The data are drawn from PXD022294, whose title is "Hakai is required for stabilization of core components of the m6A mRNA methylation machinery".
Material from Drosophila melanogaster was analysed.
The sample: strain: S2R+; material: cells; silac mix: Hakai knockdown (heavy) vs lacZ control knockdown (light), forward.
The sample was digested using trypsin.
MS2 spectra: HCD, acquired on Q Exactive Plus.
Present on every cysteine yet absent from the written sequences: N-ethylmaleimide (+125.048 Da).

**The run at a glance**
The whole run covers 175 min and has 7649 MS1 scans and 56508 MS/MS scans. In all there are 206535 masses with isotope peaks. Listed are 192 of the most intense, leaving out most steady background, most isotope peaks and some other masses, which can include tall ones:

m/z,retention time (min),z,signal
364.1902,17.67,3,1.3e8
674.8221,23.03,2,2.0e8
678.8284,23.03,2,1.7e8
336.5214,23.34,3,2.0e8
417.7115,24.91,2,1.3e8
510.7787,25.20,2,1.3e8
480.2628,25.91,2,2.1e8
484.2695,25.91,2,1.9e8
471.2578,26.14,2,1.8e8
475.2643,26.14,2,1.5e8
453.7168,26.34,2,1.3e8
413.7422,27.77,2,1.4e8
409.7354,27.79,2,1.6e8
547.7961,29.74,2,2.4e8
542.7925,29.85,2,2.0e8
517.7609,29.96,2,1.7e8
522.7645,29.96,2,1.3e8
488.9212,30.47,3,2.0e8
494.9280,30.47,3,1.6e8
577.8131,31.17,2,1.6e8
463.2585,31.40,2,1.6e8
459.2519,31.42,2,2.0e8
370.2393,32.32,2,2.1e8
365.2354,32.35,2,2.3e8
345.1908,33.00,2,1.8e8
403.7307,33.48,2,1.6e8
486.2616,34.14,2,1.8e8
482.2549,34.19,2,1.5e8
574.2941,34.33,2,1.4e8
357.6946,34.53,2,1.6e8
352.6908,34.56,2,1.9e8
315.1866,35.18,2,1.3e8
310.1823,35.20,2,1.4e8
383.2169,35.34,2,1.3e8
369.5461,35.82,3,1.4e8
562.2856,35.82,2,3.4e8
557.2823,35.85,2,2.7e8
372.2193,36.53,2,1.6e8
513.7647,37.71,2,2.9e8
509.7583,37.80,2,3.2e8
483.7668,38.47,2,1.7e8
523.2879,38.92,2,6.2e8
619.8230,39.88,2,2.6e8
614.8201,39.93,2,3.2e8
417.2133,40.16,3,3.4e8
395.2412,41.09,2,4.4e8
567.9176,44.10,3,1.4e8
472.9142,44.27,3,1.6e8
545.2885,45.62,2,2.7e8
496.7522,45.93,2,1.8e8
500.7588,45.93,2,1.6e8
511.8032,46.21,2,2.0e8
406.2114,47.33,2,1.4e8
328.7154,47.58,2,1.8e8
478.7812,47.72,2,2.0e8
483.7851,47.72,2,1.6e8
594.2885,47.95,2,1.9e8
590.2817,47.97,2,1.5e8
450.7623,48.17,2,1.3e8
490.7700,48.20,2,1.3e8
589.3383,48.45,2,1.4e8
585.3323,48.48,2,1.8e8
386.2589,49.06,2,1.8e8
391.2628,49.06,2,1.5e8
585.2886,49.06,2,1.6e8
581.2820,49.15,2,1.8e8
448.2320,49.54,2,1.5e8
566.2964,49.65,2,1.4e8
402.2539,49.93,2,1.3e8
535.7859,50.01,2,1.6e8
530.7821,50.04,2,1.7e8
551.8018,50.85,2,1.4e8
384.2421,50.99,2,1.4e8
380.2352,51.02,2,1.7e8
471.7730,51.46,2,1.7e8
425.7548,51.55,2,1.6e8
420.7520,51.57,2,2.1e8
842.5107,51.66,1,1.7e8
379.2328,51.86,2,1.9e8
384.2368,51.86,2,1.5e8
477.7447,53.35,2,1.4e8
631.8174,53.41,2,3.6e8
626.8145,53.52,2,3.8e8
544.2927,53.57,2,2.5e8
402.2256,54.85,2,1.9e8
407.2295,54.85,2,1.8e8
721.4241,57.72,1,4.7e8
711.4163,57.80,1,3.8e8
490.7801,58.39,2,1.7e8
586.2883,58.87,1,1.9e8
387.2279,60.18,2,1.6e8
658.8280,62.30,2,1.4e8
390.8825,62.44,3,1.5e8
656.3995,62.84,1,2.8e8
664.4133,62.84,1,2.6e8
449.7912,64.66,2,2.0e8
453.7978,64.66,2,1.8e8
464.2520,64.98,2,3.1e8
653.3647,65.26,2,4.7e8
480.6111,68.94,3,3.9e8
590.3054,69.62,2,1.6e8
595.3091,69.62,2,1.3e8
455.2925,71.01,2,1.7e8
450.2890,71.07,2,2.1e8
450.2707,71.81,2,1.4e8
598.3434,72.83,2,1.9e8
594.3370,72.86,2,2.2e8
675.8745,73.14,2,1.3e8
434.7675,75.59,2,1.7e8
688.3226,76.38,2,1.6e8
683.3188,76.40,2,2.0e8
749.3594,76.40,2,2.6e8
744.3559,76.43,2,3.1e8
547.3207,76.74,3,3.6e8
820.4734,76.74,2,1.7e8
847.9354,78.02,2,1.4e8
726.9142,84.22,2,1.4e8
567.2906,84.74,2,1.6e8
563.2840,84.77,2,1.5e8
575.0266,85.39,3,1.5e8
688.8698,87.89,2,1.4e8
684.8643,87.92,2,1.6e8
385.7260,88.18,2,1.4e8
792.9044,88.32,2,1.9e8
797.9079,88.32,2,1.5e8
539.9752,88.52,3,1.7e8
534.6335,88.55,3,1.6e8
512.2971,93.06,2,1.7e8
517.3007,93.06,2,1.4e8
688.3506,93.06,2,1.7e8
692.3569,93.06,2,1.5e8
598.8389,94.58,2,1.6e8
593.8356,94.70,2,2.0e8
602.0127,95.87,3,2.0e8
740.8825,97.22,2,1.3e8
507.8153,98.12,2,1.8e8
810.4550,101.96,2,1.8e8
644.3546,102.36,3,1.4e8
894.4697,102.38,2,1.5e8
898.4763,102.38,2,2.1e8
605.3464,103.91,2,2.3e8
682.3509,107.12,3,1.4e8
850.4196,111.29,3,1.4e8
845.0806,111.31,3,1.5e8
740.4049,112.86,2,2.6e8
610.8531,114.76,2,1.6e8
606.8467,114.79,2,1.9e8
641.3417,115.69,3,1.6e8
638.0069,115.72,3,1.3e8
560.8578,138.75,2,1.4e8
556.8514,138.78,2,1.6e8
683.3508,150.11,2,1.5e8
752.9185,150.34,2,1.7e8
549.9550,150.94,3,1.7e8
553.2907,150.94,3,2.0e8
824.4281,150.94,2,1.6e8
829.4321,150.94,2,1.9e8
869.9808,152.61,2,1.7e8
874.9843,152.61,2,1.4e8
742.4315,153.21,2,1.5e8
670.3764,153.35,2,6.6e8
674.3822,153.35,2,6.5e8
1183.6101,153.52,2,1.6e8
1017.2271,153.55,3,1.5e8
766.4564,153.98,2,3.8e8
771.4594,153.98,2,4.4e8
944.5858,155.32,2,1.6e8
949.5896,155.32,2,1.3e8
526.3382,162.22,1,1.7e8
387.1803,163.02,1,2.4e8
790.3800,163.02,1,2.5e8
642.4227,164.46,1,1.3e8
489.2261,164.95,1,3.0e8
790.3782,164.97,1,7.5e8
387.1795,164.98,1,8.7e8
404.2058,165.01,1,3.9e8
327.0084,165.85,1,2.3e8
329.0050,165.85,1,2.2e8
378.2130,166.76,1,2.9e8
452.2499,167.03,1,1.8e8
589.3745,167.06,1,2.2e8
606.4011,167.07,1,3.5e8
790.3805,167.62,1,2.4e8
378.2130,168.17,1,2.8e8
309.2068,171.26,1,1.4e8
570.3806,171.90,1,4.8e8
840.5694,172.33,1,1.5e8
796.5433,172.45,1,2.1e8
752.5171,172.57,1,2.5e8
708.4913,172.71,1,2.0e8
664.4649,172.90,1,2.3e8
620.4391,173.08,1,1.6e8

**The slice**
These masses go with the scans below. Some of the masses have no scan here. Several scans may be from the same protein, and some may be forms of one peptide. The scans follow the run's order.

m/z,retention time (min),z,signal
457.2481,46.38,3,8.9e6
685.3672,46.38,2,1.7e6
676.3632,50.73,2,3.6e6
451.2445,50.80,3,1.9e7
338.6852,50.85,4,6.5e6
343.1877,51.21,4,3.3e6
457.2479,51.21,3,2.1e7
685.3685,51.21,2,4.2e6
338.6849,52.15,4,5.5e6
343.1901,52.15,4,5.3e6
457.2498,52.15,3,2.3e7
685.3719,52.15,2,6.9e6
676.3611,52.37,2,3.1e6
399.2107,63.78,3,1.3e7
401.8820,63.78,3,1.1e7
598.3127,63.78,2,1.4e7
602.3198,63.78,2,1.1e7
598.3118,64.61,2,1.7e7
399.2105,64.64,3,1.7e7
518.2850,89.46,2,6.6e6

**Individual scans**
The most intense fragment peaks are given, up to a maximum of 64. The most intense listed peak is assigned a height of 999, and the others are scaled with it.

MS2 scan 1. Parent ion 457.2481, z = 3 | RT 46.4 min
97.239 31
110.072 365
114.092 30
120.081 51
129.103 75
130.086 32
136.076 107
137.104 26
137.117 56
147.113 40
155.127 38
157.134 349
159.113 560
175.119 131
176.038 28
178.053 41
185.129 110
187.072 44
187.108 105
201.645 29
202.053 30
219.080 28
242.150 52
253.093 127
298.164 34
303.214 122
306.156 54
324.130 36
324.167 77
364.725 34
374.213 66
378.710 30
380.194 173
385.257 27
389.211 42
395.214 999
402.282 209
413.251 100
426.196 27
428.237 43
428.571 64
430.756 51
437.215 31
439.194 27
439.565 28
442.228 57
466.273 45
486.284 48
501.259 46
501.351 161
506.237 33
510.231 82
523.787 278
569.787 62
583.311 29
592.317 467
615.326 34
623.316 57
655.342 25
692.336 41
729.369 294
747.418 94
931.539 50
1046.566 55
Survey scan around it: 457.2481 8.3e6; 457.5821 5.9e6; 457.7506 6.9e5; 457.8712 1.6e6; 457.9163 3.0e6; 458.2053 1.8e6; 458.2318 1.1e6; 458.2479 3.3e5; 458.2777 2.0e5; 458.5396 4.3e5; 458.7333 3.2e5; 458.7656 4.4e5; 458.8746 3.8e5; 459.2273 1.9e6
Proposed sequence: SVHDALCVVK[Label:13C(6)15N(2)]R[Label:13C(6)15N(4)]
Chance of being right: 90%
Other possibilities: -
Source protein: T-complex protein 1 subunit alpha (CCT1, P12613)
Fragment assignments:
- imm. H, 110.072
- a2, 159.113
- y1, 185.129
- b2, 187.108
- b3-H2O, 306.156
- int(HDA), 324.130
- b3, 324.167
- y5(2+), 374.213
- y9(3+), 395.214
- b7(2+), 426.196
- y10(3+), 428.237
- y10(3+) M+1, 428.571
- y6(2+), 430.756
- b4, 439.194
- y7(2+), 466.273
- b5, 510.231
- y8(2+), 523.787
- y9-H2O(2+), 583.311
- y9(2+), 592.317
- b6, 623.316
- y5, 747.418
- y7, 931.539
- y8, 1046.566

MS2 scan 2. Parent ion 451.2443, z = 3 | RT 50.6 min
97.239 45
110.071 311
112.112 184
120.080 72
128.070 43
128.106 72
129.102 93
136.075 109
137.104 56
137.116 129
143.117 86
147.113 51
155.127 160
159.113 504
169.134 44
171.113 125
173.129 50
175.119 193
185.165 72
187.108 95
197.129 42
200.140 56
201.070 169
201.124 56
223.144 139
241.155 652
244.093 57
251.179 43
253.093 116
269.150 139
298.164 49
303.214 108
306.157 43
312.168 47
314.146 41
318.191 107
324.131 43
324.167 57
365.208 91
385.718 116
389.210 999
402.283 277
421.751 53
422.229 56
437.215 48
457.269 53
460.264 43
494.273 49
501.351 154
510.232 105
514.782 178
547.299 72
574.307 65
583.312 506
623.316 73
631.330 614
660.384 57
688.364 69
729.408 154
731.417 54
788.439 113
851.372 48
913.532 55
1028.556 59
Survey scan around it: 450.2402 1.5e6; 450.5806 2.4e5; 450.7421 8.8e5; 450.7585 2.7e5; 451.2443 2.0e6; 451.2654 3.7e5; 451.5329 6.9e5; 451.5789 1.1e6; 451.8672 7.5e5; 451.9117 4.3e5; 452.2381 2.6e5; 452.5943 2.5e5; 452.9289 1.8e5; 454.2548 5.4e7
Compared with scan 1, the neutral mass is about 18.01 Da lighter. The peaks in common include that scan's b2, b3, b5 and b6. Shifted by that mass, divided by the ion's charge: scan 1's y5 to 729.408, y5(2+) to 365.208, y6(2+) to 421.751, y7 to 913.532, y7(2+) to 457.269.
Proposed sequence: SVHDALCVVKR
Chance of being right: 99%
Other possibilities: -
Source protein: T-complex protein 1 subunit alpha (CCT1, P12613)
Fragment assignments:
- imm. H, 110.071
- a2, 159.113
- y1, 175.119
- b2, 187.108
- y4(2+), 251.179
- y2, 303.214
- b3-H2O, 306.157
- int(HDA), 324.131
- b3, 324.167
- y5(2+), 365.208
- y9(3+), 389.210
- y3, 402.283
- y6(2+), 421.751
- int(HDAL), 437.215
- y7(2+), 457.269
- y4, 501.351
- b5, 510.232
- y8(2+), 514.782
- y9-H2O(2+), 574.307
- y9(2+), 583.312
- b6, 623.316
- y5, 729.408
- b7, 851.372
- y7, 913.532
- y8, 1028.556

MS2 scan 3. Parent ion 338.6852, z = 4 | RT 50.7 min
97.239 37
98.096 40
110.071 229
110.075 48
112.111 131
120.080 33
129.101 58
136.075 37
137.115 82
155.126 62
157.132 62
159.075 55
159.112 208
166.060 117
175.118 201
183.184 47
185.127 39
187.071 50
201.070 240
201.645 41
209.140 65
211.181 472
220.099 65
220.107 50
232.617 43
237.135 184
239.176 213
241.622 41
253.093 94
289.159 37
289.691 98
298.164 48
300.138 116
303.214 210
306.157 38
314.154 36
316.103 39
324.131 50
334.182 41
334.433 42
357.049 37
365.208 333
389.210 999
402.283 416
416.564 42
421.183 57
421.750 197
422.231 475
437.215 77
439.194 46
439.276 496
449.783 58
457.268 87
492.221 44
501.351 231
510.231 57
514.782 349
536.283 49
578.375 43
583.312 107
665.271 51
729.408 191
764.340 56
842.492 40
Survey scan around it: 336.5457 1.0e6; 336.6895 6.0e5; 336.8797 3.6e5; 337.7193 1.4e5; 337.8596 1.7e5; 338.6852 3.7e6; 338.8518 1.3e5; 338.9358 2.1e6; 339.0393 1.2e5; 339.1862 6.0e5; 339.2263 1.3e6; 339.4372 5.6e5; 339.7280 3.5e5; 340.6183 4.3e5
The same neutral mass as scan 2, in a different charge state and at about the same time. Shared peaks include that scan's y4, y5, y5(2+), y6(2+), y7(2+), y8(2+), y9(2+) and y9(3+).
Proposed sequence: SVHDALCVVKR
Chance of being right: 99%
Other possibilities: -
Source protein: T-complex protein 1 subunit alpha (CCT1, P12613)
Fragment assignments:
- imm. H, 110.071
- int(AL-CO), 157.132
- int(DA-CO), 159.075
- a2, 159.112
- y1, 175.118
- int(AL), 185.127
- int(DA), 187.071
- y3(2+), 201.645
- int(VH-CO), 209.140
- b4(2+), 220.099
- int(VH), 237.135
- int(HD), 253.093
- y2, 303.214
- b3-H2O, 306.157
- int(HDA), 324.131
- precursor-H2O(4+), 334.182
- precursor-H2O(4+) M+1, 334.433
- y5(2+), 365.208
- y9(3+), 389.210
- y3, 402.283
- b4-H2O, 421.183
- y6(2+), 421.750
- y10(3+), 422.231
- int(HDAL), 437.215
- b4, 439.194
- y7(2+), 457.268
- b5-H2O, 492.221
- y4, 501.351
- b5, 510.231
- y8(2+), 514.782
- y9(2+), 583.312
- y5, 729.408
- y6, 842.492

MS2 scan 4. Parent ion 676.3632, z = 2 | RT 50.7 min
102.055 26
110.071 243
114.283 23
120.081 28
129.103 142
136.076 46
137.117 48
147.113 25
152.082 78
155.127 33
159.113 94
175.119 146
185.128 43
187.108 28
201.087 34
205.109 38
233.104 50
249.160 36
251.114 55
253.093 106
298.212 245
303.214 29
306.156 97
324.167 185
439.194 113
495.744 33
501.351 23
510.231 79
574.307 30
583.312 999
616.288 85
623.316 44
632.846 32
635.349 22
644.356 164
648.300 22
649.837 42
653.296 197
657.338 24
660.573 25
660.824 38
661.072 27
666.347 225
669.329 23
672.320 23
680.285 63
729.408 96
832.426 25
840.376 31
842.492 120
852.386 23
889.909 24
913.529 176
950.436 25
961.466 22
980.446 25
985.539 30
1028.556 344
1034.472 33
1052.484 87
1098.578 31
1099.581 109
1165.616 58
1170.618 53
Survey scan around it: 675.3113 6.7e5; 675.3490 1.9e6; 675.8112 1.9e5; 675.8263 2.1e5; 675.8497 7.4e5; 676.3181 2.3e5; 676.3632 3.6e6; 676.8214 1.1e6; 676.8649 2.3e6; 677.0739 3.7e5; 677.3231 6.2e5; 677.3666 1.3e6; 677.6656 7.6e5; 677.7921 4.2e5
The same neutral mass as scan 3, in a different charge state and at about the same time. Recurring here: that scan's b4, b5, y1, y2, y4, y5, y6 and y9(2+).
Proposed sequence: SVHDALCVVKR
Chance of being right: 99%
Other possibilities: -
Source protein: T-complex protein 1 subunit alpha (CCT1, P12613)
Fragment assignments:
- imm. H, 110.071
- a2, 159.113
- y1, 175.119
- int(AL), 185.128
- b2, 187.108
- int(HD), 253.093
- y2, 303.214
- b3-H2O, 306.156
- b3, 324.167
- b4, 439.194
- y4, 501.351
- b5, 510.231
- y9-H2O(2+), 574.307
- y9(2+), 583.312
- b6, 623.316
- y10(2+), 632.846
- y5, 729.408
- y6, 842.492
- y7, 913.529
- b8, 950.436
- y8, 1028.556
- y9, 1165.616

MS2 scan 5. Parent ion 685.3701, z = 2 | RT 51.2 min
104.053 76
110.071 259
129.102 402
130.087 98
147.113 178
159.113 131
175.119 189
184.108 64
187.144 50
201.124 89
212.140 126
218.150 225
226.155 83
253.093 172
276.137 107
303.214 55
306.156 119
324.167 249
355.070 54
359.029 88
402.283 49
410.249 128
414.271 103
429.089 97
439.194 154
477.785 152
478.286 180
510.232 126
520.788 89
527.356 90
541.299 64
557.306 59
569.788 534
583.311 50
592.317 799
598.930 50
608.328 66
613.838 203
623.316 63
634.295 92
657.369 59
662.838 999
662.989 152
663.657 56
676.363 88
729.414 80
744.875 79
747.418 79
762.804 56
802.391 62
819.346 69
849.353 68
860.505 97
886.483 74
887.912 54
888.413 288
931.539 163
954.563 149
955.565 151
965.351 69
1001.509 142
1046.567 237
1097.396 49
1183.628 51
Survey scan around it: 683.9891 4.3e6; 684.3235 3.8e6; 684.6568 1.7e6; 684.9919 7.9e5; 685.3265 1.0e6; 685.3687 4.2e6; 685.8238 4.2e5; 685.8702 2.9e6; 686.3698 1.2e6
Same neutral mass as scan 1, at another charge, but 5 min later. Shared peaks include scan 1's b3, b4, b5, b6, y5, y7, y8 and y9(2+).
Proposed sequence: SVHDALCVVK[Label:13C(6)15N(2)]R[Label:13C(6)15N(4)]
Chance of being right: 90%
Other possibilities: -
Source protein: T-complex protein 1 subunit alpha (CCT1, P12613)
Fragment assignments:
- imm. H, 110.071
- a2, 159.113
- b3-H2O, 306.156
- b3, 324.167
- b4, 439.194
- b5, 510.232
- y9-H2O(2+), 583.311
- y9(2+), 592.317
- b6, 623.316
- precursor-H2O(2+), 676.363
- y5, 747.418
- y6, 860.505
- y7, 931.539
- y8, 1046.567
- y9, 1183.628

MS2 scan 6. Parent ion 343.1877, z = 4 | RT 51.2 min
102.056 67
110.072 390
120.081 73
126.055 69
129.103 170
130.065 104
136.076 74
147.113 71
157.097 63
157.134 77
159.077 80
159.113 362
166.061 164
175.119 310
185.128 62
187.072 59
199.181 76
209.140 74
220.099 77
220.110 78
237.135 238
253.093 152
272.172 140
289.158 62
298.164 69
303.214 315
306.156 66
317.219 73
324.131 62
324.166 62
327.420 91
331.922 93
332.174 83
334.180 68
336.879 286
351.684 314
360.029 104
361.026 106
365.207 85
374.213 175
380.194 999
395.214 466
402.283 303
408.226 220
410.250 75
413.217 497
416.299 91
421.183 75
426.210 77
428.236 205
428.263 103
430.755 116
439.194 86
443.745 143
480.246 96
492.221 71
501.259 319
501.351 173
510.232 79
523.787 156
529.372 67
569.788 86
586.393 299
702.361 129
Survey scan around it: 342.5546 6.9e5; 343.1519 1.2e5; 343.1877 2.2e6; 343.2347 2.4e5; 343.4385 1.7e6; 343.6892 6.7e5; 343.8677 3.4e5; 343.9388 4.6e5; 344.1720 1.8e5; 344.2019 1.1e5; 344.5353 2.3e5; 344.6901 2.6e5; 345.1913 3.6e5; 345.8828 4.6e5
Same neutral mass as scan 1, in a different charge state, but 5 min later. Recurring here: that scan's b4, b5, y1, y5(2+), y6(2+), y8(2+), y9(3+) and y10(3+).
Proposed sequence: SVHDALCVVK[Label:13C(6)15N(2)]R[Label:13C(6)15N(4)]
Chance of being right: 85%
Other possibilities: -
Source protein: T-complex protein 1 subunit alpha (CCT1, P12613)
Fragment assignments:
- imm. H, 110.072
- a2, 159.113
- y1, 185.128
- b4(2+), 220.099
- b3-H2O, 306.156
- int(HDA), 324.131
- b3, 324.166
- y5(2+), 374.213
- y9(3+), 395.214
- b4-H2O, 421.183
- y10(3+), 428.236
- y6(2+), 430.755
- b4, 439.194
- b5-H2O, 492.221
- b5, 510.232
- y8(2+), 523.787

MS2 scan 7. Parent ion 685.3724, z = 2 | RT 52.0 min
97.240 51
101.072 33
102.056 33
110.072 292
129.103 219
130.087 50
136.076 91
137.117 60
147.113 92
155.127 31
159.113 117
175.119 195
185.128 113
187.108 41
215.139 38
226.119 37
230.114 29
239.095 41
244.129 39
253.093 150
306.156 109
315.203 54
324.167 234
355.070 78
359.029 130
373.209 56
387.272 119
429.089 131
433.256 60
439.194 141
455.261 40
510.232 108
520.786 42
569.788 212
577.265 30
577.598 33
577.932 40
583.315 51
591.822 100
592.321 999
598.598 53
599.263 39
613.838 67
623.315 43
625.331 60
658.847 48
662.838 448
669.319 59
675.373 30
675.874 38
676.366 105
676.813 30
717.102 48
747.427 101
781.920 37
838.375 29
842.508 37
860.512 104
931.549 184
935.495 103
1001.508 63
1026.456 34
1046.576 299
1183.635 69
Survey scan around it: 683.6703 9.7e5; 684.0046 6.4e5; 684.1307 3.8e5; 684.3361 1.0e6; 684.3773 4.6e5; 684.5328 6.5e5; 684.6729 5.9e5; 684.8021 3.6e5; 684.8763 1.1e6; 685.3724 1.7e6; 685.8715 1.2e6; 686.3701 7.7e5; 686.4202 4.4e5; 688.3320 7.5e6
Same precursor as scan 5. Shared peaks include scan 5's b5, b6, y5, y6, y7, y8, y9 and y9(2+).
Proposed sequence: SVHDALCVVK[Label:13C(6)15N(2)]R[Label:13C(6)15N(4)]
Chance of being right: 99%
Other possibilities: -
Source protein: T-complex protein 1 subunit alpha (CCT1, P12613)
Fragment assignments:
- imm. H, 110.072
- a2, 159.113
- y1, 185.128
- b2, 187.108
- int(HD), 253.093
- b3-H2O, 306.156
- b3, 324.167
- b4, 439.194
- b5, 510.232
- y9-H2O(2+), 583.315
- y9(2+), 592.321
- b6, 623.315
- precursor-H2O(2+), 676.366
- y5, 747.427
- y6, 860.512
- y7, 931.549
- y8, 1046.576
- y9, 1183.635

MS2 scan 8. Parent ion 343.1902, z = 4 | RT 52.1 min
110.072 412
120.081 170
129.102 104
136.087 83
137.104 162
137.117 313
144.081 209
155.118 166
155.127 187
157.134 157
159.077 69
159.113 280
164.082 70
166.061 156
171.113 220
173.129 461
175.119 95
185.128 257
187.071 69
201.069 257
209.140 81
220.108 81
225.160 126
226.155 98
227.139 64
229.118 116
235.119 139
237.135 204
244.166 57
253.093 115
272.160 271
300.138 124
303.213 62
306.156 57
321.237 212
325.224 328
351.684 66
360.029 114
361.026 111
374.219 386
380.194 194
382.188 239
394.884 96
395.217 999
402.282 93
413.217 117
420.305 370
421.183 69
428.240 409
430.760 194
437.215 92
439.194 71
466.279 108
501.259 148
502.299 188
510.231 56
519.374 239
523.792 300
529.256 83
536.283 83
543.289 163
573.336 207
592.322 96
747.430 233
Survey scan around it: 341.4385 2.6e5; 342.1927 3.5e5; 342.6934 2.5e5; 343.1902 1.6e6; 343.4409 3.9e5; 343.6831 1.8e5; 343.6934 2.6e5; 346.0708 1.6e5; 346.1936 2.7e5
The same neutral mass as scan 7, at another charge and at about the same time. The peaks in common include scan 7's b4, b5, y1, y5 and y9(2+).
Proposed sequence: SVHDALCVVK[Label:13C(6)15N(2)]R[Label:13C(6)15N(4)]
Chance of being right: 99%
Other possibilities: -
Source protein: T-complex protein 1 subunit alpha (CCT1, P12613)
Fragment assignments:
- imm. H, 110.072
- int(DA-CO), 159.077
- a2, 159.113
- y1, 185.128
- int(DA), 187.071
- int(VH-CO), 209.140
- int(VH), 237.135
- int(HD), 253.093
- b3-H2O, 306.156
- y2, 321.237
- y5(2+), 374.219
- y9(3+), 395.217
- y3, 420.305
- b4-H2O, 421.183
- y10(3+), 428.240
- y6(2+), 430.760
- int(HDAL), 437.215
- b4, 439.194
- y7(2+), 466.279
- b5, 510.231
- y4, 519.374
- y8(2+), 523.792
- y9(2+), 592.322
- y5, 747.430

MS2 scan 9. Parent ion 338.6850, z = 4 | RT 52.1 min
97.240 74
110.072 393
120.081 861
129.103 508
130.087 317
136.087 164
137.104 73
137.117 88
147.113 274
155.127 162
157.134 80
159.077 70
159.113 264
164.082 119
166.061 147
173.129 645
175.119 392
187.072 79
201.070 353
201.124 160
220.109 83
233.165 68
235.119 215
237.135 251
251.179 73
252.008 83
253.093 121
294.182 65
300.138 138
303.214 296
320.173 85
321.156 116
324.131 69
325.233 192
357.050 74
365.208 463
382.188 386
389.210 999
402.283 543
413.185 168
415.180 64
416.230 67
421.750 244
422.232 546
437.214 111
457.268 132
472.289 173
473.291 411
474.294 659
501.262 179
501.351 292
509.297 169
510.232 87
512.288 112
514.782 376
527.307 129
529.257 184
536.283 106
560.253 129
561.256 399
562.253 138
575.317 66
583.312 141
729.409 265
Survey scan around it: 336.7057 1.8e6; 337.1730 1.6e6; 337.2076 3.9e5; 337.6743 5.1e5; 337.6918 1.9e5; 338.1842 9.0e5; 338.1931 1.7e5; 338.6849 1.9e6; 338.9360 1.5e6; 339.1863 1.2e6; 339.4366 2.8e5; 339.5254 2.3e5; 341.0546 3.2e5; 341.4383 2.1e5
Same neutral mass as scan 2, in a different charge state. The peaks in common include that scan's y4(2+), y5, y5(2+), y6(2+), y7(2+), y8(2+), y9(2+) and y9(3+).
Proposed sequence: SVHDALCVVKR
Chance of being right: 99%
Other possibilities: -
Source protein: T-complex protein 1 subunit alpha (CCT1, P12613)
Fragment assignments:
- imm. H, 110.072
- a2, 159.113
- y1, 175.119
- y4(2+), 251.179
- y2, 303.214
- int(HDA), 324.131
- y5(2+), 365.208
- y9(3+), 389.210
- y3, 402.283
- int(ALC), 413.185
- y6(2+), 421.750
- y10(3+), 422.232
- int(HDAL), 437.214
- y7(2+), 457.268
- y4, 501.351
- b5, 510.232
- y8(2+), 514.782
- y9(2+), 583.312
- y5, 729.409

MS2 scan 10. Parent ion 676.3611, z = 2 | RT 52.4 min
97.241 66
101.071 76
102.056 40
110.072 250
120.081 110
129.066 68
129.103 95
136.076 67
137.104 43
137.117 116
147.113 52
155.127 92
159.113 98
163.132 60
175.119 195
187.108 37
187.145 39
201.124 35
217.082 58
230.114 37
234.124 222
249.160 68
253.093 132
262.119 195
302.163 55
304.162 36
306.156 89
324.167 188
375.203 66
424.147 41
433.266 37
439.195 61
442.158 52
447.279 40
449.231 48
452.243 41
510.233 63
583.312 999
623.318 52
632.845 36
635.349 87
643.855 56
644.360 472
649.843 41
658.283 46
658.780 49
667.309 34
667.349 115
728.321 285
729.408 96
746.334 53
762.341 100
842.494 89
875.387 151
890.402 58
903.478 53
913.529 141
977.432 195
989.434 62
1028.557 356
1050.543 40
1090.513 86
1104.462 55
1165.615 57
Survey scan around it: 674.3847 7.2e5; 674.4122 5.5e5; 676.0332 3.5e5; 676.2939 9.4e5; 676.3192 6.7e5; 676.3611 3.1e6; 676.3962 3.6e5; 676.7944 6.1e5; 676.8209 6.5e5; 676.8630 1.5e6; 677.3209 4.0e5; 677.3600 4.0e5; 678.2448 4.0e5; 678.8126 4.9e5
The same neutral mass as scan 9, in a different charge state and at about the same time. Recurring here: scan 9's b5, y1, y5 and y9(2+).
Proposed sequence: SVHDALCVVKR
Chance of being right: 99%
Other possibilities: -
Source protein: T-complex protein 1 subunit alpha (CCT1, P12613)
Fragment assignments:
- imm. H, 110.072
- a2, 159.113
- y1, 175.119
- b2, 187.108
- int(HD), 253.093
- b3-H2O, 306.156
- b3, 324.167
- b4, 439.195
- b5, 510.233
- y9(2+), 583.312
- b6, 623.318
- y10(2+), 632.845
- y5, 729.408
- y6, 842.494
- y7, 913.529
- y8, 1028.557
- y9, 1165.615

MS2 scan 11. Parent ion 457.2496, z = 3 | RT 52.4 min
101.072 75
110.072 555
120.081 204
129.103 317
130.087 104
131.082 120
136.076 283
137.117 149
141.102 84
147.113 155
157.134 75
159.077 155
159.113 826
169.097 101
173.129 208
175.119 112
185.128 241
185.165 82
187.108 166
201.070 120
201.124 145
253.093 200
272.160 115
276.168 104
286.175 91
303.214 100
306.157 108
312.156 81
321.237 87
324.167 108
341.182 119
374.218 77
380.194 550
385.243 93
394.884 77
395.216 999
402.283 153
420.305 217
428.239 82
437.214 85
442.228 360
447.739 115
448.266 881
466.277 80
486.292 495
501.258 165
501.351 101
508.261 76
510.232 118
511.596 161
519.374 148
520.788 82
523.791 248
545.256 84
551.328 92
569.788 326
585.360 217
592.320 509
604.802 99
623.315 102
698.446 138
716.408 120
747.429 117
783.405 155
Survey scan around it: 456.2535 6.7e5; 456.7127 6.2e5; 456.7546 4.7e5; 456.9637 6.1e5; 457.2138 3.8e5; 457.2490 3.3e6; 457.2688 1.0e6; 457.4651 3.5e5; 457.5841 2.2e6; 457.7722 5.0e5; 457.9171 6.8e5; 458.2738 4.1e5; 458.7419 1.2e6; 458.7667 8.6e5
The same neutral mass as scan 5, in a different charge state. Shared peaks include that scan's b3, b5, b6, y5 and y9(2+).
Proposed sequence: SVHDALCVVK[Label:13C(6)15N(2)]R[Label:13C(6)15N(4)]
Chance of being right: 90%
Other possibilities: -
Source protein: T-complex protein 1 subunit alpha (CCT1, P12613)
Fragment assignments:
- imm. H, 110.072
- a2, 159.113
- b2-H2O, 169.097
- y1, 185.128
- b2, 187.108
- b3-H2O, 306.157
- y2, 321.237
- b3, 324.167
- y5(2+), 374.218
- y9(3+), 395.216
- y3, 420.305
- y10(3+), 428.239
- int(HDAL), 437.214
- y7(2+), 466.277
- b5, 510.232
- y4, 519.374
- y8(2+), 523.791
- y9(2+), 592.320
- b6, 623.315
- y5, 747.429

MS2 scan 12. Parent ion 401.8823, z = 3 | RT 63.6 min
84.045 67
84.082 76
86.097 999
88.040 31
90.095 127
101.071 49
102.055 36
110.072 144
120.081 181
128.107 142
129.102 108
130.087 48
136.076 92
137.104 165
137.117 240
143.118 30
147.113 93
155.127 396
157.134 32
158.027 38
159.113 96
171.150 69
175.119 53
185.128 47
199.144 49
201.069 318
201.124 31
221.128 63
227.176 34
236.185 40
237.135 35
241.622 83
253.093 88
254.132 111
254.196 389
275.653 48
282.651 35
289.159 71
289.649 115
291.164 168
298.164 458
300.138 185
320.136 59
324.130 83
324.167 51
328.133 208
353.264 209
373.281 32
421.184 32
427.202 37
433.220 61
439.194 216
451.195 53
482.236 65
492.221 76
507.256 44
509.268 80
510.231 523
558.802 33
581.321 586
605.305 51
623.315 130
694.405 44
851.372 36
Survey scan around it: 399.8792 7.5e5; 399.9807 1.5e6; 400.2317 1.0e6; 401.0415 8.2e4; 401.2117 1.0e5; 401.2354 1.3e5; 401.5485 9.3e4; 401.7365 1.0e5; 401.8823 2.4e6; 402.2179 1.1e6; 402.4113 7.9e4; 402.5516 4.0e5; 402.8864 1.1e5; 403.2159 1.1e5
Relative to scan 10, this peptide measures about 148.08 Da lighter. Recurring here: that scan's b3, b4, b5 and b6. Shifted by that mass, divided by the ion's charge: scan 10's y5 to 581.321 (y4 here), y6 to 694.405 (y5 here), y9(2+) to 509.268 (y8(2+) here), y10(2+) to 558.802 (y9(2+) here).
Proposed sequence: SVHDALCVVK[Label:13C(6)15N(2)]
Chance of being right: 99%
Other possibilities: -
Source protein: T-complex protein 1 subunit alpha (CCT1, P12613)
Fragment assignments:
- imm. L/I, 86.097
- imm. D, 88.040
- imm. H, 110.072
- y1-H2O, 137.117
- y1, 155.127
- int(AL-CO), 157.134
- a2, 159.113
- int(VV-CO), 171.150
- int(AL), 185.128
- int(VV), 199.144
- y2-H2O, 236.185
- int(VH), 237.135
- int(HD), 253.093
- y2, 254.196
- y4-NH3(2+), 282.651
- y4(2+), 291.164
- int(CV-CO), 300.138
- int(HDA), 324.130
- b3, 324.167
- int(CV), 328.133
- y3, 353.264
- b4-H2O, 421.184
- int(CVV), 427.202
- b4, 439.194
- a5, 482.236
- b5-H2O, 492.221
- y8(2+), 509.268
- b5, 510.231
- y9(2+), 558.802
- y4, 581.321
- b6-H2O, 605.305
- b6, 623.315
- y5, 694.405
- b7, 851.372

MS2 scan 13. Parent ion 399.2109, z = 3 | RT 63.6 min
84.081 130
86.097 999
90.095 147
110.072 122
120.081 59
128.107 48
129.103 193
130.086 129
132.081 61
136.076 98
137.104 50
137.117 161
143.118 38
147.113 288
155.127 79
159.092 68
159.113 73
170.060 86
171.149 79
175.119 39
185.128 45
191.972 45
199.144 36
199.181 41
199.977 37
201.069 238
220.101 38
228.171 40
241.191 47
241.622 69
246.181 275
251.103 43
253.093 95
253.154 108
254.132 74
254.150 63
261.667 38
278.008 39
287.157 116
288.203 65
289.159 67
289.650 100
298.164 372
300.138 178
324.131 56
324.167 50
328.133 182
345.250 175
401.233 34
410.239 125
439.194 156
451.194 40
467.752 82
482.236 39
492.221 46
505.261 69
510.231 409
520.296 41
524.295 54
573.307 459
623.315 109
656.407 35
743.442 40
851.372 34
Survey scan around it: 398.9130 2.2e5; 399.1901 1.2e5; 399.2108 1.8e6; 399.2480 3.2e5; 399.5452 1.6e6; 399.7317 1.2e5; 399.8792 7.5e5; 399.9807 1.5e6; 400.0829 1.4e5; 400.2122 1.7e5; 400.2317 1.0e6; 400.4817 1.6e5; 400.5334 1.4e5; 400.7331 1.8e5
Compared with scan 12, this peptide measures about 8.01 Da lighter. Shared peaks include scan 12's b3, b4, b5, b6 and b7. Shifted by that mass, divided by the ion's charge: scan 12's y1 to 147.113, y2 to 246.181, y3 to 345.250, y4 to 573.307, y4(2+) to 287.157.
Proposed sequence: SVHDALCVVK
Chance of being right: 99%
Other possibilities: -
Source protein: T-complex protein 1 subunit alpha (CCT1, P12613)
Fragment assignments:
- imm. K-NH3, 84.081
- imm. L/I, 86.097
- imm. H, 110.072
- y1-H2O, 129.103
- y1-NH3, 130.086
- y1, 147.113
- a2, 159.113
- int(VV-CO), 171.149
- int(AL), 185.128
- int(VV), 199.144
- b4(2+), 220.101
- y2-H2O, 228.171
- y2, 246.181
- int(HD), 253.093
- y4(2+), 287.157
- int(CV-CO), 300.138
- int(HDA), 324.131
- b3, 324.167
- int(CV), 328.133
- y3, 345.250
- b4, 439.194
- a5, 482.236
- b5-H2O, 492.221
- y8(2+), 505.261
- b5, 510.231
- y4, 573.307
- b6, 623.315
- b7, 851.372

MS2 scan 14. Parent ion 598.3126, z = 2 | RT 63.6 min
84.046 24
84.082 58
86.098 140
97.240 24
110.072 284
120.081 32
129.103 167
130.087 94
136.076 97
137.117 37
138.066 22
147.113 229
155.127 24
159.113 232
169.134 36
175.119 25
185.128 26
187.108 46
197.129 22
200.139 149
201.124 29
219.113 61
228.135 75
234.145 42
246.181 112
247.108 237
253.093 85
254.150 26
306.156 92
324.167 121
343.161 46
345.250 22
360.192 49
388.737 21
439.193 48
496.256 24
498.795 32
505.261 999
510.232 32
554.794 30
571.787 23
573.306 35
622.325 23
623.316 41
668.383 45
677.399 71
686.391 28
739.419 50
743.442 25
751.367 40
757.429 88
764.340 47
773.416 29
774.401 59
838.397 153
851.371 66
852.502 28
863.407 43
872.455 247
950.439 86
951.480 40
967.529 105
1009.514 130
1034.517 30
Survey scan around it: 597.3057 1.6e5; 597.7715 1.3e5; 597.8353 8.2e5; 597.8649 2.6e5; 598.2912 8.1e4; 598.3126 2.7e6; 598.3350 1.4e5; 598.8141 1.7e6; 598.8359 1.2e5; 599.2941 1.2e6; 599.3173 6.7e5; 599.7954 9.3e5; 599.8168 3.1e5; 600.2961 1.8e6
Same neutral mass as scan 13, in a different charge state and at about the same time. Recurring here: that scan's b5, b6, b7, y1, y2, y3, y4 and y8(2+).
Proposed sequence: SVHDALCVVK
Chance of being right: 99%
Other possibilities: -
Source protein: T-complex protein 1 subunit alpha (CCT1, P12613)
Fragment assignments:
- imm. K-NH3, 84.082
- imm. L/I, 86.098
- imm. H, 110.072
- y1-H2O, 129.103
- y1-NH3, 130.087
- y1, 147.113
- a2, 159.113
- int(AL), 185.128
- b2, 187.108
- y2, 246.181
- int(HD), 253.093
- b3-H2O, 306.156
- b3, 324.167
- y3, 345.250
- b4, 439.193
- y8-H2O(2+), 496.256
- y8(2+), 505.261
- b5, 510.232
- y9(2+), 554.794
- y4, 573.306
- b6, 623.316
- y5, 686.391
- y6, 757.429
- b7, 851.371
- y7, 872.455
- b8, 950.439
- y8, 1009.514

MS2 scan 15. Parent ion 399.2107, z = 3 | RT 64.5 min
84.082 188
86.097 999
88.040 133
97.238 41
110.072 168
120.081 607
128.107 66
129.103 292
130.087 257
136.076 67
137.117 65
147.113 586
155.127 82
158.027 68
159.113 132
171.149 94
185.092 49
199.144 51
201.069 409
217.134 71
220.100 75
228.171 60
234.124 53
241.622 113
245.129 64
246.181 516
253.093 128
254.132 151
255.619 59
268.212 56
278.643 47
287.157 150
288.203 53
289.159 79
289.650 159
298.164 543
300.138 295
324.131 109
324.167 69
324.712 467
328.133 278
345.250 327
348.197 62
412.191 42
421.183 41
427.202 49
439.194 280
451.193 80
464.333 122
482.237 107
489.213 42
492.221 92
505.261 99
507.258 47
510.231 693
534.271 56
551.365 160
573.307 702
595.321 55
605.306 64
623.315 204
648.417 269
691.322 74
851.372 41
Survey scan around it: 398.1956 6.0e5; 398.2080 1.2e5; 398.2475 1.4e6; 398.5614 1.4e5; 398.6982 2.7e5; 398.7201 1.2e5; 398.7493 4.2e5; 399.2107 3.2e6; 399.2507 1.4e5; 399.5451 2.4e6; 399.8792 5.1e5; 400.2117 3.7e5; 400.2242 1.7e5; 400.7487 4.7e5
The same neutral mass as scan 14, at another charge. Recurring here: that scan's b5, b6, b7, y1, y2, y3, y4 and y8(2+).
Proposed sequence: SVHDALCVVK
Chance of being right: 99%
Other possibilities: -
Source protein: T-complex protein 1 subunit alpha (CCT1, P12613)
Fragment assignments:
- imm. K-NH3, 84.082
- imm. L/I, 86.097
- imm. D, 88.040
- imm. H, 110.072
- y1-H2O, 129.103
- y1-NH3, 130.087
- y1, 147.113
- a2, 159.113
- int(VV-CO), 171.149
- int(VV), 199.144
- b4(2+), 220.100
- y2-H2O, 228.171
- y2, 246.181
- int(HD), 253.093
- b5(2+), 255.619
- y4-NH3(2+), 278.643
- y4(2+), 287.157
- int(CV-CO), 300.138
- int(HDA), 324.131
- b3, 324.167
- int(CV), 328.133
- y3, 345.250
- b4-H2O, 421.183
- int(CVV), 427.202
- b4, 439.194
- a5, 482.237
- b5-H2O, 492.221
- y8(2+), 505.261
- b5, 510.231
- y4, 573.307
- a6, 595.321
- b6-H2O, 605.306
- b6, 623.315
- b7, 851.372

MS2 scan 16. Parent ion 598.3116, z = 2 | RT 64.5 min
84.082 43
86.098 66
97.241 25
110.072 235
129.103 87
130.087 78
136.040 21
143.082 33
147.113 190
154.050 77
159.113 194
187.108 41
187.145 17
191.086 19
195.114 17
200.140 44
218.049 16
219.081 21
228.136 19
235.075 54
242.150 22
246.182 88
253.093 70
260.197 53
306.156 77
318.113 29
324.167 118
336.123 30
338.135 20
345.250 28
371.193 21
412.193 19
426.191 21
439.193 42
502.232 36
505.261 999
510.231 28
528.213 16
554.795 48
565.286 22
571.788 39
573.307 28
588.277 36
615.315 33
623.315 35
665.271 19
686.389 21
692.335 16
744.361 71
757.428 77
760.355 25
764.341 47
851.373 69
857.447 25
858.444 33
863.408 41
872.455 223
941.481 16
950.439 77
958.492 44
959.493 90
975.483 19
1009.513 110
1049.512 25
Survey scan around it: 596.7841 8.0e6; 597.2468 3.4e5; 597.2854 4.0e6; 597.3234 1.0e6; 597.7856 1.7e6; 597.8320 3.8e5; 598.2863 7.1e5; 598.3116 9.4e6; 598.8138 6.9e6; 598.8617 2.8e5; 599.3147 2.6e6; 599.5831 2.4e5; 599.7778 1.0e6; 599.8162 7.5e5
Same neutral mass as scan 15, at another charge and at about the same time. The peaks in common include scan 15's b5, b6, b7, y1, y2, y3, y4 and y8(2+).
Proposed sequence: SVHDALCVVK
Chance of being right: 99%
Other possibilities: -
Source protein: T-complex protein 1 subunit alpha (CCT1, P12613)
Fragment assignments:
- imm. K-NH3, 84.082
- imm. L/I, 86.098
- imm. H, 110.072
- y1-H2O, 129.103
- y1-NH3, 130.087
- y1, 147.113
- a2, 159.113
- b2, 187.108
- y2, 246.182
- int(HD), 253.093
- b3-H2O, 306.156
- b3, 324.167
- y3, 345.250
- b7(2+), 426.191
- b4, 439.193
- y8(2+), 505.261
- b5, 510.231
- int(DALC), 528.213
- y9(2+), 554.795
- y4, 573.307
- b6, 623.315
- y5, 686.389
- y6, 757.428
- b7, 851.373
- y7, 872.455
- b8, 950.439
- y8, 1009.513
- b9, 1049.512

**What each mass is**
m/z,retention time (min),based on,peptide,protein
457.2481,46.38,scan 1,SVHDALCVVK[Label:13C(6)15N(2)]R[Label:13C(6)15N(4)],CCT1
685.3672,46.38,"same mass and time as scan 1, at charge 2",SVHDALCVVK[Label:13C(6)15N(2)]R[Label:13C(6)15N(4)],CCT1
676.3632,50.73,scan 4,SVHDALCVVKR,CCT1
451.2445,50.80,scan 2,SVHDALCVVKR,CCT1
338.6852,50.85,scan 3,SVHDALCVVKR,CCT1
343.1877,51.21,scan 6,SVHDALCVVK[Label:13C(6)15N(2)]R[Label:13C(6)15N(4)],CCT1
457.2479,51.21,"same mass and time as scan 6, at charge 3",SVHDALCVVK[Label:13C(6)15N(2)]R[Label:13C(6)15N(4)],CCT1
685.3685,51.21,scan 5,SVHDALCVVK[Label:13C(6)15N(2)]R[Label:13C(6)15N(4)],CCT1
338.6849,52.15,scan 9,SVHDALCVVKR,CCT1
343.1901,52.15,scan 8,SVHDALCVVK[Label:13C(6)15N(2)]R[Label:13C(6)15N(4)],CCT1
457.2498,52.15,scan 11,SVHDALCVVK[Label:13C(6)15N(2)]R[Label:13C(6)15N(4)],CCT1
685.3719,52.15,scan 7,SVHDALCVVK[Label:13C(6)15N(2)]R[Label:13C(6)15N(4)],CCT1
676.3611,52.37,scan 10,SVHDALCVVKR,CCT1
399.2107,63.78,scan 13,SVHDALCVVK,CCT1
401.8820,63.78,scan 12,SVHDALCVVK[Label:13C(6)15N(2)],CCT1
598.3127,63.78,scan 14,SVHDALCVVK,CCT1
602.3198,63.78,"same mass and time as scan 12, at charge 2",SVHDALCVVK[Label:13C(6)15N(2)],CCT1
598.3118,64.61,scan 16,SVHDALCVVK,CCT1
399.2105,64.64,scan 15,SVHDALCVVK,CCT1
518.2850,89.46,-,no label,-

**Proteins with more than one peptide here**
- Scans 1, 2, 3, 4, 5, 6, 7, 8, 9, 10, 11, 12, 13, 14, 15 and 16: 2 peptides of T-complex protein 1 subunit alpha (CCT1, P12613). These scans cover residues 394-404 of its 557 residues.